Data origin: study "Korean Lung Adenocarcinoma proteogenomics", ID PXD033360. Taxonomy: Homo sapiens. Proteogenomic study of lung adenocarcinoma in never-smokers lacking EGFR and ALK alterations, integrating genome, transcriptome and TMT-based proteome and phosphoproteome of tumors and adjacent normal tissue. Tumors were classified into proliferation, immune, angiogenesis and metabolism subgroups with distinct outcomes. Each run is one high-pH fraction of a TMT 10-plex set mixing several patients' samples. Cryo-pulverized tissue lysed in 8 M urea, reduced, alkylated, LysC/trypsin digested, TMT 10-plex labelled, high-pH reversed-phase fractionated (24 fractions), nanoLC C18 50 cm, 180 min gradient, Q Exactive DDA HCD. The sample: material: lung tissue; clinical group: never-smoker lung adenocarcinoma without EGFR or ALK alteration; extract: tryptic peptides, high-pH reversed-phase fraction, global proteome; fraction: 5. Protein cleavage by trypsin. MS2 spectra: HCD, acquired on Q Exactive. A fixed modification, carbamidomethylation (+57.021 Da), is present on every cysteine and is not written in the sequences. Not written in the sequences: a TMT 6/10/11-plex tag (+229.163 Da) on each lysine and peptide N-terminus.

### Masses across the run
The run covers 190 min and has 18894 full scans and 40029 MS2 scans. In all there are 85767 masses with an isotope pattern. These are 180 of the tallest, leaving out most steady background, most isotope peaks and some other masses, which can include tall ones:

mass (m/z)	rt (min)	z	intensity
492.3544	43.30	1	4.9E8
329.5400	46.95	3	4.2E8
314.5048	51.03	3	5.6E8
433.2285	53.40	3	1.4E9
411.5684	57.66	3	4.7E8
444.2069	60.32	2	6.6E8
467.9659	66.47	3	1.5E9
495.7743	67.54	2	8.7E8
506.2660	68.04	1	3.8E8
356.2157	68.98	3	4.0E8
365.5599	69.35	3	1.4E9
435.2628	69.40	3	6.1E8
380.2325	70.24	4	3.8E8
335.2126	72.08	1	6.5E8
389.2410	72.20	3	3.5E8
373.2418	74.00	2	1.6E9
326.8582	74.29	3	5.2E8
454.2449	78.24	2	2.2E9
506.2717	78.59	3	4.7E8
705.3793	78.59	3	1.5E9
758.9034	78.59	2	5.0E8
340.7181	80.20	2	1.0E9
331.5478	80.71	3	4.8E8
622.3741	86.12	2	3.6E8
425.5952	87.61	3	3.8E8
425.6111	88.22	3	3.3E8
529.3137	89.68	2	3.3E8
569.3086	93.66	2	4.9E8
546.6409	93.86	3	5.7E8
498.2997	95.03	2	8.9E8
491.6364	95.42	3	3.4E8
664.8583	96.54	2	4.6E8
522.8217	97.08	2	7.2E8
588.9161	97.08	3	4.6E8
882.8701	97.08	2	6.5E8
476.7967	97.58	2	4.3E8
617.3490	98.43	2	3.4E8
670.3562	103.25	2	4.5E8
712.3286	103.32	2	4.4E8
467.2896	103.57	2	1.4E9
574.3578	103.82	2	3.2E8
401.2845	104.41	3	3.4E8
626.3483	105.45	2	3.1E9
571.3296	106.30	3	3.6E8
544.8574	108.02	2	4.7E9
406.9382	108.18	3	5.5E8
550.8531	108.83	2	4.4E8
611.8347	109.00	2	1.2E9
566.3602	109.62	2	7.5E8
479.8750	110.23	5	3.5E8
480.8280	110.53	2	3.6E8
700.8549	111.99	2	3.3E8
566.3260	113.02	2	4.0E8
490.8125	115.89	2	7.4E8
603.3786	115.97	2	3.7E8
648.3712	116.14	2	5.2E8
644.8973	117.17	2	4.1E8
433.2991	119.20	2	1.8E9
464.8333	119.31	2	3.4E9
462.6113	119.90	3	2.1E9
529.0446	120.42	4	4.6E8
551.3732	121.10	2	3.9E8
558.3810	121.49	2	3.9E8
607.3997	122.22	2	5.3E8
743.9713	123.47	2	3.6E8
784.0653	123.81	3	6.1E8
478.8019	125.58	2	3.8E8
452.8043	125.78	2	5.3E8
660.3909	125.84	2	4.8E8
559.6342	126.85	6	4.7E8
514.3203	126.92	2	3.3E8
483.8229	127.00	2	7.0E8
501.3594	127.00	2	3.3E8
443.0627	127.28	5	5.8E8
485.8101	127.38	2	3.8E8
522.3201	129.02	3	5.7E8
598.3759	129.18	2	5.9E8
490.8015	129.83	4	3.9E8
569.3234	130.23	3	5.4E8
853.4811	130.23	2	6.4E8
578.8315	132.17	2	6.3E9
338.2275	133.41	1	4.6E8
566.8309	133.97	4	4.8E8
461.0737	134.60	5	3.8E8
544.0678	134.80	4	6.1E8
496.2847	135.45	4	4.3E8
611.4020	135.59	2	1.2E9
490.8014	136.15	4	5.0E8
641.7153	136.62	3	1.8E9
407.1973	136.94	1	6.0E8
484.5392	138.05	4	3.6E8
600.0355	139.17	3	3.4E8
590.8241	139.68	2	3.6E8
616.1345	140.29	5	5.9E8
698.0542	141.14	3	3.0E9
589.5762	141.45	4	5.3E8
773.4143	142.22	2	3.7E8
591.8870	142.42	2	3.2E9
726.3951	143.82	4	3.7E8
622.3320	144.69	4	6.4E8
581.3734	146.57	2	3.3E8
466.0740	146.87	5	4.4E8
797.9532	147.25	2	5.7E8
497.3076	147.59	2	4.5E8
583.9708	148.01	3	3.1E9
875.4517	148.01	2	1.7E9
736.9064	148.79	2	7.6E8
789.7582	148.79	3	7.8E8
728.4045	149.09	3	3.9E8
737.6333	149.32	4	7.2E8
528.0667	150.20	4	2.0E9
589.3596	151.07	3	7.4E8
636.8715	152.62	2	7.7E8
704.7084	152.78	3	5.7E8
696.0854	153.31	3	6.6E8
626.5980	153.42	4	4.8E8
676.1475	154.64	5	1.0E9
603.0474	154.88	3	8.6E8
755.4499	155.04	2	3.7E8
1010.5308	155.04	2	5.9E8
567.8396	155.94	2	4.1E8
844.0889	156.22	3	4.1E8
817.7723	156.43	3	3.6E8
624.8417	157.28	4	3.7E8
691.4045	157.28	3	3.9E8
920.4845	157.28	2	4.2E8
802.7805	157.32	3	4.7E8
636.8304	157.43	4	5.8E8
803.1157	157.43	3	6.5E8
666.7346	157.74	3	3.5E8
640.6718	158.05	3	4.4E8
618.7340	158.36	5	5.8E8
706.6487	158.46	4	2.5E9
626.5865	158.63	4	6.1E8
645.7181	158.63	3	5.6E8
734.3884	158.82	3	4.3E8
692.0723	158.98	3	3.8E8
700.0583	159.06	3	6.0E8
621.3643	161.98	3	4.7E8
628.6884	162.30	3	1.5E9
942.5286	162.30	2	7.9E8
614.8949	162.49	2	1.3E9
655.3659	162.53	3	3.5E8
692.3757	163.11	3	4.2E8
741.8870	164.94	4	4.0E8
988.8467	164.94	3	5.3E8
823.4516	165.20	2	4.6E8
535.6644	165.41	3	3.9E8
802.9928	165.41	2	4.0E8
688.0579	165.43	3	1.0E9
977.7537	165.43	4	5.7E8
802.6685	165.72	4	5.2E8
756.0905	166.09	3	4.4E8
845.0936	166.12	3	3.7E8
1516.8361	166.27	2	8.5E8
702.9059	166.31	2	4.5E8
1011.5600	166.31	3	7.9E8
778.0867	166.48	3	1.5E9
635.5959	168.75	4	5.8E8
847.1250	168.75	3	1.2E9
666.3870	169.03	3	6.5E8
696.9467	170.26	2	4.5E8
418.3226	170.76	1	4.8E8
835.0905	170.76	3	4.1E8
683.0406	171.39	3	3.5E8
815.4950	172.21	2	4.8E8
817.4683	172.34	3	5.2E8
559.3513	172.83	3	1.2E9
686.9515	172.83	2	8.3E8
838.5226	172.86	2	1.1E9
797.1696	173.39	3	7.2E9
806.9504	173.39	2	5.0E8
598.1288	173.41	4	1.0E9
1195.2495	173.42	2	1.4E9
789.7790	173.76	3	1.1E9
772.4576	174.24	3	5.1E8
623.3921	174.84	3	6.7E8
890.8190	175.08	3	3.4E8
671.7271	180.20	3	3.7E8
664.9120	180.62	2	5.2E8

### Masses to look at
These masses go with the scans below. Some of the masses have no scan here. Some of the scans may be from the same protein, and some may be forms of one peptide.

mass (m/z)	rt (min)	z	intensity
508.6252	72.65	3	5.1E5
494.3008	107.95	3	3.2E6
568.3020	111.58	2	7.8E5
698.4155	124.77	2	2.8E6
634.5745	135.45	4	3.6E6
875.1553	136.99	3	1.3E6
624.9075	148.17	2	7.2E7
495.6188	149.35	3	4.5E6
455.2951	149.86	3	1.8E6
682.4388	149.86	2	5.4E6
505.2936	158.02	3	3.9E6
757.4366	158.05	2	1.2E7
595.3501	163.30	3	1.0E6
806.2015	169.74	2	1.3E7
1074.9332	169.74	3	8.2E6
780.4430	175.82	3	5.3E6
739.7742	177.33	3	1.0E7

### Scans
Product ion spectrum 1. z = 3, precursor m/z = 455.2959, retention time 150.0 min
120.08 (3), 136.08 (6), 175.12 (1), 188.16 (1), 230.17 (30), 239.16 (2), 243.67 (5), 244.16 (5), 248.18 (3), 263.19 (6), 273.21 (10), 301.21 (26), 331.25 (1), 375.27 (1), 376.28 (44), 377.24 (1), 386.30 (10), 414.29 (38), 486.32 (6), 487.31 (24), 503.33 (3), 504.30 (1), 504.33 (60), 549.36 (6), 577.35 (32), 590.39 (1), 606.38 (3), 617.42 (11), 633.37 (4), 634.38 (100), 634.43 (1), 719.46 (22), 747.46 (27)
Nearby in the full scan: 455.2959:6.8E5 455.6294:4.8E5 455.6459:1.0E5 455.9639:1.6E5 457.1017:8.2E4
Putative peptide: ALYGLIQK (99%)
Interpreted peaks:
376.28,y1
504.33,y2
617.42,y3
301.21,b1
414.29,b2
577.35,b3
634.38,b4
747.46,b5
486.32,y2-H2O
487.31,y2-NH3
244.16,y2-NH3 2+
273.21,a1
386.30,a2
549.36,a3
606.38,a4
719.46,a5
136.08,imm Y
230.17,whole tag

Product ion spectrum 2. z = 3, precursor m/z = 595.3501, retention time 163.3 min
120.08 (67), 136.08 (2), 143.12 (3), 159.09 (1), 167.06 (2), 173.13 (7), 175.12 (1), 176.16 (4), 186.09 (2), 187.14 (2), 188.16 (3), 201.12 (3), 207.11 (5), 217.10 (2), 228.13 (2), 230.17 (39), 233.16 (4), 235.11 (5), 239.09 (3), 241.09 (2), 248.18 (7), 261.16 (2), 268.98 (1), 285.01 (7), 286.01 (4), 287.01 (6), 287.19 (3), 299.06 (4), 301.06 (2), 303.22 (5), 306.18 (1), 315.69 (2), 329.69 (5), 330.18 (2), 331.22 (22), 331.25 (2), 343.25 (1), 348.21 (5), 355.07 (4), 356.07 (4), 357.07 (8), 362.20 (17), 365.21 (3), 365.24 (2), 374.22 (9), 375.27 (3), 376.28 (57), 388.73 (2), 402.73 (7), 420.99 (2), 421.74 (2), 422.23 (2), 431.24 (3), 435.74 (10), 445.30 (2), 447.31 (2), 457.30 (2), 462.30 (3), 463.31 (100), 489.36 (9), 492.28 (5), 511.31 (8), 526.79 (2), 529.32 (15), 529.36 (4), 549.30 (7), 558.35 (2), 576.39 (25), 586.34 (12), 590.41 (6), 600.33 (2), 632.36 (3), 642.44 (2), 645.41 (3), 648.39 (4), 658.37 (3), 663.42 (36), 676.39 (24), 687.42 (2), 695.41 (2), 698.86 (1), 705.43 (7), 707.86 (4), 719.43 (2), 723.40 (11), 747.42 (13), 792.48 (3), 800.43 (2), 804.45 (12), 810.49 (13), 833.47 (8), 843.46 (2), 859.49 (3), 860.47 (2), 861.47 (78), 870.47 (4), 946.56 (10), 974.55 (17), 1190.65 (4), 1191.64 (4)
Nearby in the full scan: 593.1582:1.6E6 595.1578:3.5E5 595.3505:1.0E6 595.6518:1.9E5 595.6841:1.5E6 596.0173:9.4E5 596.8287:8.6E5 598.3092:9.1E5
Putative peptide: TPTFAGGLFSISK (99%)
Interpreted peaks:
376.28,y1
463.31,y2
576.39,y3
663.42,y4
810.49,y5
331.22,b1
529.32,b3
676.39,b4
747.42,b5
804.45,b6
861.47,b7
974.55,b8
445.30,y2-H2O
645.41,y4-H2O
792.48,y5-H2O
511.31,b3-H2O
658.37,b4-H2O
843.46,b7-H2O
1190.65,b10-H2O
303.22,a1
648.39,a4
719.43,a5
833.47,a7
946.56,a8
173.13,internal SI-CO
186.09,internal AGG
201.12,internal SI
207.11,internal FS-CO
217.10,internal FS-H2O
228.13,internal GGL
233.16,internal LF-CO
235.11,internal FS
261.16,internal LF
120.08,imm F
230.17,whole tag

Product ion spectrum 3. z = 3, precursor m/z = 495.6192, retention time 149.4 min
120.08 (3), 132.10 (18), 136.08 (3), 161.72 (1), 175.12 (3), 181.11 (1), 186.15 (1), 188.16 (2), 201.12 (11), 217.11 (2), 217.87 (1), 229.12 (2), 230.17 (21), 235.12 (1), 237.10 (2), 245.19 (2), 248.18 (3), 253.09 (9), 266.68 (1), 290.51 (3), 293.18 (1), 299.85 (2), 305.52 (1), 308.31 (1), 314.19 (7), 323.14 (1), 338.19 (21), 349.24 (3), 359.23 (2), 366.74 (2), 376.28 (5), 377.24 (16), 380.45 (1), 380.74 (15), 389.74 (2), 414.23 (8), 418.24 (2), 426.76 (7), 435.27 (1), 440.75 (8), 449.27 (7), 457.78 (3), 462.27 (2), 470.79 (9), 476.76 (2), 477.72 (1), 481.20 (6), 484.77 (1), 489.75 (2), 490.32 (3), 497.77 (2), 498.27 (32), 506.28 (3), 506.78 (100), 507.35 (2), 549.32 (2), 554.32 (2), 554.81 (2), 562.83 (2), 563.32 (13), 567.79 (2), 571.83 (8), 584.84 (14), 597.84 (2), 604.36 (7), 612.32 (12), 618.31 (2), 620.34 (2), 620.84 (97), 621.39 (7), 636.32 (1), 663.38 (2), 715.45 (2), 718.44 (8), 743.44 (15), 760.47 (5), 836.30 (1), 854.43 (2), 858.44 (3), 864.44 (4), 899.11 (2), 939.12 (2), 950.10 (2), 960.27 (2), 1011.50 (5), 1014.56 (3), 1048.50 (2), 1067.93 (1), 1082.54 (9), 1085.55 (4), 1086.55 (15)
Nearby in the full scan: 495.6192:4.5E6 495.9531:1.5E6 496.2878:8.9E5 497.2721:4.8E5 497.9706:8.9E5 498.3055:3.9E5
Putative peptide: FLNRHDLDLI (99%)
Interpreted peaks:
132.10,y1
245.19,y2
498.27,y8 2+
554.81,y9 2+
377.24,b1
490.32,b2
604.36,b3
760.47,b4
380.74,b4 2+
449.27,b5 2+
506.78,b6 2+
563.32,b7 2+
620.84,b8 2+
489.75,y8-NH3 2+
743.44,b4-NH3
440.75,b5-NH3 2+
497.77,b6-H2O 2+
554.32,b7-H2O 2+
612.32,b8-NH3 2+
349.24,a1
201.12,internal DL-CO
229.12,internal DL
253.09,internal HD
481.20,internal HDLD
120.08,imm F
230.17,whole tag

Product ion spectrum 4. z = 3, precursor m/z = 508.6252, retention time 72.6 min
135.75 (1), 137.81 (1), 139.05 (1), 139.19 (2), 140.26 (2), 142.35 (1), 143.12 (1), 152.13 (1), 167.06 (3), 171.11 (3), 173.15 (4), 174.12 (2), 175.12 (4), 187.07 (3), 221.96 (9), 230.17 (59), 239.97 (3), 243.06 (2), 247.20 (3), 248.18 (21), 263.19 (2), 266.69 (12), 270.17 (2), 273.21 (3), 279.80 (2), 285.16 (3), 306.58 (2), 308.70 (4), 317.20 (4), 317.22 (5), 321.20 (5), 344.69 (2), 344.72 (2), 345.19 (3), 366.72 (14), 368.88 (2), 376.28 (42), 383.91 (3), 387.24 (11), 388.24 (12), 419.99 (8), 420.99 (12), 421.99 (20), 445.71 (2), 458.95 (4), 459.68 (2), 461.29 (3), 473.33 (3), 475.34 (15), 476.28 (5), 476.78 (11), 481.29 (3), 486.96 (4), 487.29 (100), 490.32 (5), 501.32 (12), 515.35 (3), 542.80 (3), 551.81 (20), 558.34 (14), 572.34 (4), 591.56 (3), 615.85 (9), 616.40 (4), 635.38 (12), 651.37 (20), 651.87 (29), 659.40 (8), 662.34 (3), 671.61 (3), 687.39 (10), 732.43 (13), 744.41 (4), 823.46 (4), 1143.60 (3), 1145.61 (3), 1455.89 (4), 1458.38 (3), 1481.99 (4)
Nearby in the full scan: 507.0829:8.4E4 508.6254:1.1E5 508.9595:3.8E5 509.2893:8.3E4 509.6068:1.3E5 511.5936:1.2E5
Putative peptide: SAIGEGM[Oxidation]TRK (99%)
Interpreted peaks:
376.28,y1
266.69,y2 2+
317.22,y3 2+
317.20,b1
388.24,b2
501.32,b3
558.34,b4
687.39,b5
744.41,b6
515.35,y2-NH3
616.40,y3-NH3
308.70,y3-NH3 2+
473.33,a3
487.29,precursor-CH4SO 3+
230.17,whole tag

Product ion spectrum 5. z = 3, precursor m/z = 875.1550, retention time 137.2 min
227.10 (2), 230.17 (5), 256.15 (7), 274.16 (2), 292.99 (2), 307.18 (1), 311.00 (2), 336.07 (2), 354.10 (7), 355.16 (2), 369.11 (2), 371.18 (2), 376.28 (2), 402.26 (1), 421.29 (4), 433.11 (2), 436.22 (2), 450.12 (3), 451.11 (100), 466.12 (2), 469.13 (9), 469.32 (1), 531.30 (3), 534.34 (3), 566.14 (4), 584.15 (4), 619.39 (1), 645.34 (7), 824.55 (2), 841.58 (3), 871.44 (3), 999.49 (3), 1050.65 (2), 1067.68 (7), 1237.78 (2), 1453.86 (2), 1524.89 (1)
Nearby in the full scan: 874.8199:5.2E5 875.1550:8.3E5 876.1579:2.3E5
Putative peptide: ATENPEQVASEGLPEPVLRK at M+1 (99%)
Interpreted peaks:
376.28,y1
841.58,y5
421.29,y5 2+
1067.68,y7
534.34,y7 2+
1237.78,y9
619.39,y9 2+
1453.86,y11
1524.89,y12
402.26,b2
531.30,b3
645.34,b4
871.44,b6
999.49,b7
824.55,y5-NH3
1050.65,y7-NH3
355.16,internal PEQ
230.17,whole tag

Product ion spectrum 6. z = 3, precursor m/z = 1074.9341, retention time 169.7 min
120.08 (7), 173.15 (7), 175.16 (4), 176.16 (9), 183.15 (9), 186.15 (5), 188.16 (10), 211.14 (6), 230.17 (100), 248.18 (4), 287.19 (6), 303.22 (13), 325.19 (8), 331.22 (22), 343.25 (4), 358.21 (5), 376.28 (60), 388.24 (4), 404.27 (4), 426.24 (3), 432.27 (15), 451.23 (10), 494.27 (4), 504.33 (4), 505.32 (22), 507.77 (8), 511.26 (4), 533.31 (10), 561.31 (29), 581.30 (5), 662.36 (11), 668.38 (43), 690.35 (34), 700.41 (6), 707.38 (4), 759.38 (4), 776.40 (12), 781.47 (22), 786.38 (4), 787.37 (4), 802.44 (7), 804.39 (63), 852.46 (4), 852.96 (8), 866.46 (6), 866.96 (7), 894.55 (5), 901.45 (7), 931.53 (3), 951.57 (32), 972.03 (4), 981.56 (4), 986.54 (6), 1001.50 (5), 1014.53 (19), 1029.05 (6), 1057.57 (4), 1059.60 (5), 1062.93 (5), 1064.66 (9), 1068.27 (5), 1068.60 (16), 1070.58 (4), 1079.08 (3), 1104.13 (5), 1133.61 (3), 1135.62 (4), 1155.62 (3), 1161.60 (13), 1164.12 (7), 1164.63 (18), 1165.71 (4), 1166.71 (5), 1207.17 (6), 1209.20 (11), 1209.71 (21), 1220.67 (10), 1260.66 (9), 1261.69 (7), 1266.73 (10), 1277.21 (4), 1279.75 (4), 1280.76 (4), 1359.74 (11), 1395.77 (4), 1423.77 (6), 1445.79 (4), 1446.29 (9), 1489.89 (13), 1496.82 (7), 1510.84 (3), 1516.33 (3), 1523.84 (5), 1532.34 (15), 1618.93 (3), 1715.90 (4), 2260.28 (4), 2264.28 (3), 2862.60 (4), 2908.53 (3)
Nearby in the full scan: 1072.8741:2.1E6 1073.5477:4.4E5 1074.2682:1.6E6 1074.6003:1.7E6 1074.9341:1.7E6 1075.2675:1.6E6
Putative peptide: TTEENPIFVVSREPLNTIGLIYEK at M+2 (99%)
Interpreted peaks:
376.28,y1
505.32,y2
668.38,y3
781.47,y4
894.55,y5
951.57,y6
1064.66,y7
1165.71,y8
1279.75,y9
1489.89,y11
1618.93,y12
931.53,y14 2+
1104.13,y17 2+
1209.20,y19 2+
1445.79,y23 2+
331.22,b1
432.27,b2
561.31,b3
690.35,b4
804.39,b5
901.45,b6
1014.53,b7
1161.60,b8
1260.66,b9
1359.74,b10
866.46,b13 2+
1079.08,b17 2+
1135.62,b18 2+
1164.12,b19 2+
1220.67,b20 2+
1277.21,b21 2+
786.38,b5-H2O
787.37,b5-NH3
1155.62,b19-NH3 2+
303.22,a1
404.27,a2
533.31,a3
662.36,a4
776.40,a5
986.54,a7
1133.61,a8
1068.27,precursor-H2O 3+
1068.60,precursor-NH3 3+
183.15,internal PI-CO
211.14,internal PI
325.19,internal NPI
358.21,internal PIF
426.24,internal PLNT
120.08,imm F
230.17,whole tag
866.96,b13 2+ iso1
1164.63,b19 2+ iso1
1166.71,y8 iso1
1209.71,y19 2+ iso1
1280.76,y9 iso1
1446.29,y23 2+ iso1

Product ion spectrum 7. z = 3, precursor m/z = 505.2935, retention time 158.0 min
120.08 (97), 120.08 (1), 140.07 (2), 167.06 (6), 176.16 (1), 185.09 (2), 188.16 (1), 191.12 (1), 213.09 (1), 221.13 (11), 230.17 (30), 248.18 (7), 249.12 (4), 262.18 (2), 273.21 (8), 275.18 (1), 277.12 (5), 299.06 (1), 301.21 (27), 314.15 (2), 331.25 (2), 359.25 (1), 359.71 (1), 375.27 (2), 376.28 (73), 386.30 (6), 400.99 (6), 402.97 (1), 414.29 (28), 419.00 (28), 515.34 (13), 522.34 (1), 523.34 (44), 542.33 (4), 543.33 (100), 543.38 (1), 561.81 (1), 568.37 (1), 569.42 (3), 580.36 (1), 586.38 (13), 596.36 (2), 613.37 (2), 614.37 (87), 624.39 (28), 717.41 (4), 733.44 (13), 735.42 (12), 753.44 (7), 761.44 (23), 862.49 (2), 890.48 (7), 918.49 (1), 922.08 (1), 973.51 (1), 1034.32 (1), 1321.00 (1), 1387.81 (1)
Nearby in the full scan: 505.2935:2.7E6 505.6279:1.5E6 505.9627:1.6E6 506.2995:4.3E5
Putative peptide: ALEAFETFK (99%)
Interpreted peaks:
376.28,y1
523.34,y2
262.18,y2 2+
624.39,y3
753.44,y4
301.21,b1
414.29,b2
543.33,b3
614.37,b4
761.44,b5
890.48,b6
359.25,y1-NH3
735.42,y4-H2O
596.36,b4-H2O
973.51,b7-H2O
273.21,a1
386.30,a2
515.34,a3
586.38,a4
733.44,a5
862.49,a6
221.13,internal TF-CO
249.12,internal TF
277.12,internal FE
120.08,imm F
230.17,whole tag

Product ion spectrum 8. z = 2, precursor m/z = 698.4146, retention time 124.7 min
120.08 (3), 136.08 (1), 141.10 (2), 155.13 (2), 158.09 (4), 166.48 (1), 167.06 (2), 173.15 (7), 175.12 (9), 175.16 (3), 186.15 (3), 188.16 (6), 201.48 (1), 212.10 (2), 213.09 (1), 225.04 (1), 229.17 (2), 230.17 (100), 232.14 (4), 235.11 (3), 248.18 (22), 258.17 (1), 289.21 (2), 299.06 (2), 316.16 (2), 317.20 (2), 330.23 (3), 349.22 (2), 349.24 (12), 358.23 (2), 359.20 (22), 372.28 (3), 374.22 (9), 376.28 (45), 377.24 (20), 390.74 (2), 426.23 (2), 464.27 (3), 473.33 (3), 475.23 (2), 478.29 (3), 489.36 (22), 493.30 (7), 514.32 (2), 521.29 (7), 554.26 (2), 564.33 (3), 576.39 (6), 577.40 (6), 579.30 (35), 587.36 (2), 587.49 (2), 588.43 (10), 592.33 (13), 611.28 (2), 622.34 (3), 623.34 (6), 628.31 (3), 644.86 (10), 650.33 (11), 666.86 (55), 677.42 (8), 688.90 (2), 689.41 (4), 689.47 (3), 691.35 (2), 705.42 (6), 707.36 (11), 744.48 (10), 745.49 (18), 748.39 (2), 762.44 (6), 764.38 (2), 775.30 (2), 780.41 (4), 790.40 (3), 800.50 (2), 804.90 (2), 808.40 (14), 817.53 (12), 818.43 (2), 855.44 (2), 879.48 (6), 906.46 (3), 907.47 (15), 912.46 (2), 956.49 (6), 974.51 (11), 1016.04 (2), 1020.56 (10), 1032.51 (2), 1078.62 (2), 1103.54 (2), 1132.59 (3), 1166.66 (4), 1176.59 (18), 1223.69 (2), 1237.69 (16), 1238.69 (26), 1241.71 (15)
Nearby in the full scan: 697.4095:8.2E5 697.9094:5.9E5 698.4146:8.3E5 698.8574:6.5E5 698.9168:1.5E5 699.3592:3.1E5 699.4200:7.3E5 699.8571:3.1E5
Putative peptide: FSDQTVIK (99%)
Interpreted peaks:
376.28,y1
489.36,y2
588.43,y3
689.47,y4
817.53,y5
377.24,b1
464.27,b2
579.30,b3
707.36,b4
808.40,b5
907.47,b6
1020.56,b7
800.50,y5-NH3
790.40,b5-H2O
349.24,a1
780.41,a5
879.48,a6
689.41,precursor-H2O 2+
120.08,imm F
230.17,whole tag
Looks chimeric with: SGFEPASLK (2+), giving b2 374.22, b3 521.29, y3 576.39, b4 650.33, y5 744.48, b6 818.43

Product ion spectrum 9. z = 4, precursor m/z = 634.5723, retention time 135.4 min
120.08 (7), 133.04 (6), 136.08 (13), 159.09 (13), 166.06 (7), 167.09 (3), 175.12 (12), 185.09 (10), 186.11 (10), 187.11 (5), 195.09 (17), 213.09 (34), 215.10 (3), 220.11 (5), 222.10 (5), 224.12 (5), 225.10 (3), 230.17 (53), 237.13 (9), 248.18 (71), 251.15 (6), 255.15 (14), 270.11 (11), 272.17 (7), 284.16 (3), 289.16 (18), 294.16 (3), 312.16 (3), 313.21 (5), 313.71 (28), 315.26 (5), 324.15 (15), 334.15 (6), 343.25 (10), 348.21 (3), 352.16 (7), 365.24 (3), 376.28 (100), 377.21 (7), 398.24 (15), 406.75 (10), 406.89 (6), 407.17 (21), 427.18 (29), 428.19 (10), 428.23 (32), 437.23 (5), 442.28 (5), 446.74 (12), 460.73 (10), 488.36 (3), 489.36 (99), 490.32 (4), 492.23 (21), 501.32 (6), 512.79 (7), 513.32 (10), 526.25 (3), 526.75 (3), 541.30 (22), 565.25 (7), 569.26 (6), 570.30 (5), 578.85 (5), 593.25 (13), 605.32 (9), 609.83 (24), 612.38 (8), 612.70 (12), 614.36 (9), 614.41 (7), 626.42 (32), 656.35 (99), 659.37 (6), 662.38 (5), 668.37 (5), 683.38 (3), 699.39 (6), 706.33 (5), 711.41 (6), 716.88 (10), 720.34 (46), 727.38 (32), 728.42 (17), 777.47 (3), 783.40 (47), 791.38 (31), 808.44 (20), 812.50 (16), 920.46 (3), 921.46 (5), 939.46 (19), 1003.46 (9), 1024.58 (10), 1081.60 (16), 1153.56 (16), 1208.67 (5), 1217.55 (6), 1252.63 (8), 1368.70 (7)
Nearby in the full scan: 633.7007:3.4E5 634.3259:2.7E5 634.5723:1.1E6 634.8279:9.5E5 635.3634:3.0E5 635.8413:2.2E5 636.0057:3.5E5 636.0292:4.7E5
Putative peptide: no confident match

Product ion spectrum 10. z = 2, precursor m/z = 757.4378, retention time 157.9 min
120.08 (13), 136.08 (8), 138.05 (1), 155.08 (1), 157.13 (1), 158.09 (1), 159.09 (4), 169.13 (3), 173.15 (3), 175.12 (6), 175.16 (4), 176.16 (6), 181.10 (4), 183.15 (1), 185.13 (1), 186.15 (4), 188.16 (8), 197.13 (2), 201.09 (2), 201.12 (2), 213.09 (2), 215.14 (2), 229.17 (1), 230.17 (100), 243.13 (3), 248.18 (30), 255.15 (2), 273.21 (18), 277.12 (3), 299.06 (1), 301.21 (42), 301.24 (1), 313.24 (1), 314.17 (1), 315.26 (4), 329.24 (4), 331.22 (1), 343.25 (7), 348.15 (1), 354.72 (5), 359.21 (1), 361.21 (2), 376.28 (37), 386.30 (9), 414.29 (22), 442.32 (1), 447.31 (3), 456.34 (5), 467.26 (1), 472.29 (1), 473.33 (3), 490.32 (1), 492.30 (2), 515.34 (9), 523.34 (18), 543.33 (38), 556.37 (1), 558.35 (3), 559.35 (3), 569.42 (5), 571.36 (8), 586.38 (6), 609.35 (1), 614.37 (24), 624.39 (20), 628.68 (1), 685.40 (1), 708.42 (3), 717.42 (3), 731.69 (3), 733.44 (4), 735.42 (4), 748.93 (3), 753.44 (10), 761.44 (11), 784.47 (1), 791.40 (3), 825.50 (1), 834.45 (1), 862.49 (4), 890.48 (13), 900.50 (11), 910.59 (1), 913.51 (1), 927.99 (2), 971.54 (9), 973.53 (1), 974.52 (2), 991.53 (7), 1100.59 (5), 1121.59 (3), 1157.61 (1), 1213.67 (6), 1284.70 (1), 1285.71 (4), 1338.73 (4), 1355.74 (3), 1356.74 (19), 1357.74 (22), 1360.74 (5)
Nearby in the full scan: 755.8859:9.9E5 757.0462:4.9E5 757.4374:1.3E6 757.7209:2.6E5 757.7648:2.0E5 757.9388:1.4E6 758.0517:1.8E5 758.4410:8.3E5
The same neutral mass as scan 7, in a different charge state and at about the same time. The peaks in common include scan 7's b3, b4, b5, b6, y1, y2, y3 and y4.
Putative peptide: ALEAFETFK (99%)
Interpreted peaks:
376.28,y1
523.34,y2
624.39,y3
753.44,y4
900.50,y5
971.54,y6
1100.59,y7
1213.67,y8
301.21,b1
414.29,b2
543.33,b3
614.37,b4
761.44,b5
890.48,b6
991.53,b7
735.42,y4-H2O
273.21,a1
386.30,a2
515.34,a3
586.38,a4
733.44,a5
862.49,a6
201.09,internal EA
215.14,internal LE-CO
243.13,internal LE
277.12,internal FE
314.17,internal LEA
348.15,internal EAF
120.08,imm F
230.17,whole tag

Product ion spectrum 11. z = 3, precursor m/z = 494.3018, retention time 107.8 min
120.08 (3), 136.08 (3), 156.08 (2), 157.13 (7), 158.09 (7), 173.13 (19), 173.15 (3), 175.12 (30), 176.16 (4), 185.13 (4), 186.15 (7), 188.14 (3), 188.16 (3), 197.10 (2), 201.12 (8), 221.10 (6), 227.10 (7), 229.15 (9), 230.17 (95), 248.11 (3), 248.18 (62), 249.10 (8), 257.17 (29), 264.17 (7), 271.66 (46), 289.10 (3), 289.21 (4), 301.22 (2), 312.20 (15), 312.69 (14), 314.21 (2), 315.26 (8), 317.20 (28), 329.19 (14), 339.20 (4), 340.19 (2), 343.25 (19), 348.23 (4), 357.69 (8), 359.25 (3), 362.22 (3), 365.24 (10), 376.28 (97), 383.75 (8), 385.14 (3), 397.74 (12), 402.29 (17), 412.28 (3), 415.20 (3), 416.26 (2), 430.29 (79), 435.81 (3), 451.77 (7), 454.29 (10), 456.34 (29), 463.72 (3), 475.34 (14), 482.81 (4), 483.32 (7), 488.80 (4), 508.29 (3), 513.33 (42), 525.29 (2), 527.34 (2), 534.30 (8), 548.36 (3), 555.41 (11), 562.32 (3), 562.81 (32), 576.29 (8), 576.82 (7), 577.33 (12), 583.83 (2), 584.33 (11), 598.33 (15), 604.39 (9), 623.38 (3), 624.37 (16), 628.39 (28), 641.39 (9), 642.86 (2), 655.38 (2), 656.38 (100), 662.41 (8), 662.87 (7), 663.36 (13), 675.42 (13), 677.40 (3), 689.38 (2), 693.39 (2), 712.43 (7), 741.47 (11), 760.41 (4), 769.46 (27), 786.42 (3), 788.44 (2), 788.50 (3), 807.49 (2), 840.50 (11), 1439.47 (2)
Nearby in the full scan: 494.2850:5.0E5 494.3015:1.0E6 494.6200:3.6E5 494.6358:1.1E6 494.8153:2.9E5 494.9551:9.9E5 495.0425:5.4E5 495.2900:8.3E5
Putative peptide: SLPELAQHK (99%)
Interpreted peaks:
376.28,y1
513.33,y2
257.17,y2 2+
641.39,y3
712.43,y4
317.20,b1
430.29,b2
527.34,b3
656.38,b4
769.46,b5
840.50,b6
359.25,y1-NH3
623.38,y3-H2O
624.37,y3-NH3
312.69,y3-NH3 2+
412.28,b2-H2O
289.21,a1
402.29,a2
628.39,a4
741.47,a5
340.19,internal LPE
230.17,whole tag

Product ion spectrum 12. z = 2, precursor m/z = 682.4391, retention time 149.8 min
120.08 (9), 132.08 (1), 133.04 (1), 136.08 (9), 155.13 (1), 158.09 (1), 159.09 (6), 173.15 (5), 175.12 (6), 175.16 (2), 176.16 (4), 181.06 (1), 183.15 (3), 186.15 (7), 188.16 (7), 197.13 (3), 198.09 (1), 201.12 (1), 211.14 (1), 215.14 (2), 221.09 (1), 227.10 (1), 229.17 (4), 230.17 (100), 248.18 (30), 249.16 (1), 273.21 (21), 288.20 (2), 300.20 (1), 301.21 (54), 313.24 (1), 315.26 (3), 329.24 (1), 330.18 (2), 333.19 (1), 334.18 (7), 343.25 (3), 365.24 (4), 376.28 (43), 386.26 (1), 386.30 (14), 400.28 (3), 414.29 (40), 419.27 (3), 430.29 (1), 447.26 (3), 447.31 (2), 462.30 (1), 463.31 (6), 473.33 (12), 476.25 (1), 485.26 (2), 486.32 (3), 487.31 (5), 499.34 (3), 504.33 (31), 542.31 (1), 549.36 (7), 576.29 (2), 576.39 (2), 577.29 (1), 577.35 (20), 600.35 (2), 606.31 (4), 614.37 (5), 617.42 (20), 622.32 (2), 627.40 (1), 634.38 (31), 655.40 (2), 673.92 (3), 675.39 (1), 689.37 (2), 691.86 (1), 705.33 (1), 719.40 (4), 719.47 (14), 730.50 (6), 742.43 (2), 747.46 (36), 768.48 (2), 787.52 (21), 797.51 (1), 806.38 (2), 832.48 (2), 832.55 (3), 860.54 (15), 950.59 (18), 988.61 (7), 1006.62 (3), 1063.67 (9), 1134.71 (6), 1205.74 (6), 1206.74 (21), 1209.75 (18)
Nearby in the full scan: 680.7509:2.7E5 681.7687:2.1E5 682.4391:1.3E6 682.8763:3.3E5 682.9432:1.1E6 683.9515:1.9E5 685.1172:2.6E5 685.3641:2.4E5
The same neutral mass as scan 1, in a different charge state and at about the same time. Recurring here: that scan's b1, b2, b3, b4, b5, y1, y2 and y3.
Putative peptide: ALYGLIQK (99%)
Interpreted peaks:
376.28,y1
504.33,y2
617.42,y3
730.50,y4
787.52,y5
950.59,y6
1063.67,y7
301.21,b1
414.29,b2
577.35,b3
634.38,b4
747.46,b5
860.54,b6
988.61,b7
486.32,y2-H2O
487.31,y2-NH3
273.21,a1
386.30,a2
549.36,a3
719.47,a5
832.55,a6
673.92,precursor-NH3 2+
221.09,internal YG
334.18,internal LYG
447.26,internal LYGL
136.08,imm Y
230.17,whole tag

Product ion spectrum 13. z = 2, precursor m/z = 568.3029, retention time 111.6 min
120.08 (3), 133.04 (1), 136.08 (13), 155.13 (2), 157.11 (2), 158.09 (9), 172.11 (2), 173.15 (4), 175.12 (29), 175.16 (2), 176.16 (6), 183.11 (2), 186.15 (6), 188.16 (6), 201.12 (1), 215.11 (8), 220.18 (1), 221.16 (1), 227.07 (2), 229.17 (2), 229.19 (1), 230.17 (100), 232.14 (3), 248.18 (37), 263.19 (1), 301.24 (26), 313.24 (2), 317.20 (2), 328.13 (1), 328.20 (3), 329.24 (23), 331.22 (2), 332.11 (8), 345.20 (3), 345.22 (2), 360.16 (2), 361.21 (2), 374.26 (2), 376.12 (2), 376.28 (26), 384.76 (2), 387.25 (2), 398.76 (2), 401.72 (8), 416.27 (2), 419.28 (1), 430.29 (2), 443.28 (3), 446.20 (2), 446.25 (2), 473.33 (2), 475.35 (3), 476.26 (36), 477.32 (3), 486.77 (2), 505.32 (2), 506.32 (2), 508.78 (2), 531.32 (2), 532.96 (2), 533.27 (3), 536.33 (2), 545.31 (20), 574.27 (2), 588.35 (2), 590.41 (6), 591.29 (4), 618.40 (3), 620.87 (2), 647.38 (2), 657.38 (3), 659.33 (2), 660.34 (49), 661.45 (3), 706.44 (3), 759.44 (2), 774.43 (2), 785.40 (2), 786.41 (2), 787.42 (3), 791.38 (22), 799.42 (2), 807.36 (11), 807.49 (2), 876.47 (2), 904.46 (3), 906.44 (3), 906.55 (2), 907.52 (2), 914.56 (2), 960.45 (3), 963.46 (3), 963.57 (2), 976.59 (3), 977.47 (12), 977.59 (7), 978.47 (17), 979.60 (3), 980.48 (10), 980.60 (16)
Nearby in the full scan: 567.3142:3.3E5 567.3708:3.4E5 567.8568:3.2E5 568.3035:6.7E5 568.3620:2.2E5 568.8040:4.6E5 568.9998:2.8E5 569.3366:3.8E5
Putative peptide: VSEDMLGR (99%)
Interpreted peaks:
175.12,y1
232.14,y2
345.22,y3
476.26,y4
591.29,y5
807.36,y7
329.24,b1
416.27,b2
545.31,b3
660.34,b4
791.38,b5
904.46,b6
157.11,y1-H2O
158.09,y1-NH3
215.11,y2-NH3
328.20,y3-NH3
574.27,y5-NH3
301.24,a1
876.47,a6
332.11,internal SED
360.16,internal DML
376.12,internal EDM
230.17,whole tag

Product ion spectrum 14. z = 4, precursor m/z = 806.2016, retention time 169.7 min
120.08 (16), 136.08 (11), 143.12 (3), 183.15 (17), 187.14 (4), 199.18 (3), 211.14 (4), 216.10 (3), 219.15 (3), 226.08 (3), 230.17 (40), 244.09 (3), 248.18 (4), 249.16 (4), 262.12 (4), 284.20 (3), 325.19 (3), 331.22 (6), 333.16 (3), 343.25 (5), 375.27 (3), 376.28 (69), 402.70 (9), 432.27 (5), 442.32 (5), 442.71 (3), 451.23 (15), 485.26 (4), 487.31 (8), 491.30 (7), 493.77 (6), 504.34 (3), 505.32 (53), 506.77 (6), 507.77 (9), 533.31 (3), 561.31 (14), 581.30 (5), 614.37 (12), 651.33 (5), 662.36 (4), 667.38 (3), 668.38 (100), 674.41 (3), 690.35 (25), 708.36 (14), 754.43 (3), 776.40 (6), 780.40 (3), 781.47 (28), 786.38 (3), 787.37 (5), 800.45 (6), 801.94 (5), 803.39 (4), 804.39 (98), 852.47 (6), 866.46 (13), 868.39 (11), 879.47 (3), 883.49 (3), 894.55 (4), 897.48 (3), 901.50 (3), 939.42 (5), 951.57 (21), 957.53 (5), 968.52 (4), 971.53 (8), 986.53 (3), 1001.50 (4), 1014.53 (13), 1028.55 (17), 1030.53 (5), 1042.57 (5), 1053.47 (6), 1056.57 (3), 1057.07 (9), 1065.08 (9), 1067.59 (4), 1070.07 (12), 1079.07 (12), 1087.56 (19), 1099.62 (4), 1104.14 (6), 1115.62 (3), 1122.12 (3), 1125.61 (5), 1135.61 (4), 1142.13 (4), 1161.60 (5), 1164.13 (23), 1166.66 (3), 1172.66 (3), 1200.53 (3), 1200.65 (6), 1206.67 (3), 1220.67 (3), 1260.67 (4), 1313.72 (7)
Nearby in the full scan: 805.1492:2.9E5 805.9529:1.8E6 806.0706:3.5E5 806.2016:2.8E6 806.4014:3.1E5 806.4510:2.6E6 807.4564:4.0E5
Putative peptide: TTEENPIFVVSREPLNTIGLIYEK at M+1 (99%)
Interpreted peaks:
376.28,y1
505.32,y2
668.38,y3
781.47,y4
894.55,y5
951.57,y6
1104.14,y17 2+
331.22,b1
432.27,b2
561.31,b3
690.35,b4
804.39,b5
1014.53,b7
1161.60,b8
1260.67,b9
801.94,b12 2+
866.46,b13 2+
971.53,b15 2+
1028.55,b16 2+
1079.07,b17 2+
1135.61,b18 2+
1164.13,b19 2+
1220.67,b20 2+
487.31,y2-H2O
786.38,b5-H2O
787.37,b5-NH3
1070.07,b17-H2O 2+
533.31,a3
662.36,a4
776.40,a5
986.53,a7
183.15,internal PI-CO
211.14,internal PI
216.10,internal NT
226.08,internal EN-H2O
244.09,internal EN
284.20,internal IGL
325.19,internal NPI
120.08,imm F
136.08,imm Y
230.17,whole tag

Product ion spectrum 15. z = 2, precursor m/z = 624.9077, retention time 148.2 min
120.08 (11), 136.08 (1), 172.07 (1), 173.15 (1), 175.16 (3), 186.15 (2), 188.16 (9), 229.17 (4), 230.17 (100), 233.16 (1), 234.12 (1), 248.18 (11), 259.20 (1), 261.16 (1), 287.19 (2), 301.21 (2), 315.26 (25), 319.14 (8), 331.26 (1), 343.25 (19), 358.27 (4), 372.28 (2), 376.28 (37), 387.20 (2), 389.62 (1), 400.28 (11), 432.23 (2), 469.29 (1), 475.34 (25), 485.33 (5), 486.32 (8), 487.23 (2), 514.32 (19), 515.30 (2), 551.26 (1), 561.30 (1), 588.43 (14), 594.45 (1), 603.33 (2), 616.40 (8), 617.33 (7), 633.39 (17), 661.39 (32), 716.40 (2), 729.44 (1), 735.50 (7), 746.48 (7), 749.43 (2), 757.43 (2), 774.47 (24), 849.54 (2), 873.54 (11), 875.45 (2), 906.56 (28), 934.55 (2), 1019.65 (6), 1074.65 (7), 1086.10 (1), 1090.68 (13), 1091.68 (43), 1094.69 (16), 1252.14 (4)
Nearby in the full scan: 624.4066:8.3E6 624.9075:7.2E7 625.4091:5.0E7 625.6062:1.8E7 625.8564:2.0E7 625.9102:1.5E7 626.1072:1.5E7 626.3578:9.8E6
Putative peptide: IGNFIVK (99%)
Interpreted peaks:
376.28,y1
475.34,y2
588.43,y3
735.50,y4
849.54,y5
906.56,y6
343.25,b1
400.28,b2
514.32,b3
661.39,b4
774.47,b5
873.54,b6
358.27,y1-H2O
315.26,a1
372.28,a2
486.32,a3
633.39,a4
746.48,a5
616.40,precursor-NH3 2+
172.07,internal GN
233.16,internal FI-CO
261.16,internal FI
319.14,internal GNF
432.23,internal GNFI
120.08,imm F
230.17,whole tag

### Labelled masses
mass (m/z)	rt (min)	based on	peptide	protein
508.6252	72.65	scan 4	SAIGEGM[Oxidation]TRK	ATP6V1B2 (or a close relative)
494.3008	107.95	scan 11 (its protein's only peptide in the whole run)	SLPELAQHK	BORCS8 (rests on one peptide)
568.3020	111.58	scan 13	VSEDMLGR	ATP6V1B2 (or a close relative)
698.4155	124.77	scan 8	FSDQTVIK	GIMAP8
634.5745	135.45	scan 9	unassigned	-
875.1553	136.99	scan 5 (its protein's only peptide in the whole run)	ATENPEQVASEGLPEPVLRK at M+1	MRPL4 (rests on one peptide)
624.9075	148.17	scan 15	IGNFIVK	SORD
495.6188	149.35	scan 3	FLNRHDLDLI	PPP1CB
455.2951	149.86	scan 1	ALYGLIQK	GIMAP8
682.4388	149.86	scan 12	ALYGLIQK	GIMAP8
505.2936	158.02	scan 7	ALEAFETFK	SORD
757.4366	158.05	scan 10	ALEAFETFK	SORD
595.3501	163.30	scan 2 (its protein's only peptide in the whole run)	TPTFAGGLFSISK	GALNT3 (rests on one peptide)
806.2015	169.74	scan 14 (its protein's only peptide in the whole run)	TTEENPIFVVSREPLNTIGLIYEK at M+1	TBK1 (rests on one peptide)
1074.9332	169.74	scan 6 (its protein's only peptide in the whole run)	TTEENPIFVVSREPLNTIGLIYEK at M+2	TBK1 (rests on one peptide)
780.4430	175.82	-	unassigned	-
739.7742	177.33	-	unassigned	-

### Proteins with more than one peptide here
- Scans 1, 8 and 12: 2 peptides of GTPase IMAP family member 8 (GIMAP8, Q8ND71). These scans cover residues 40-47 and 384-391 of its 665 residues.
- Scans 4 and 13: 2 peptides of V-type proton ATPase subunit B, brain isoform (ATP6V1B2, P21281). These scans cover residues 123-130 and 404-413 of its 511 residues. Each could also come from a close relative.
- Scans 7, 10 and 15: 2 peptides of Sorbitol dehydrogenase (SORD, Q00796). These scans cover residues 57-63 and 331-339 of its 357 residues.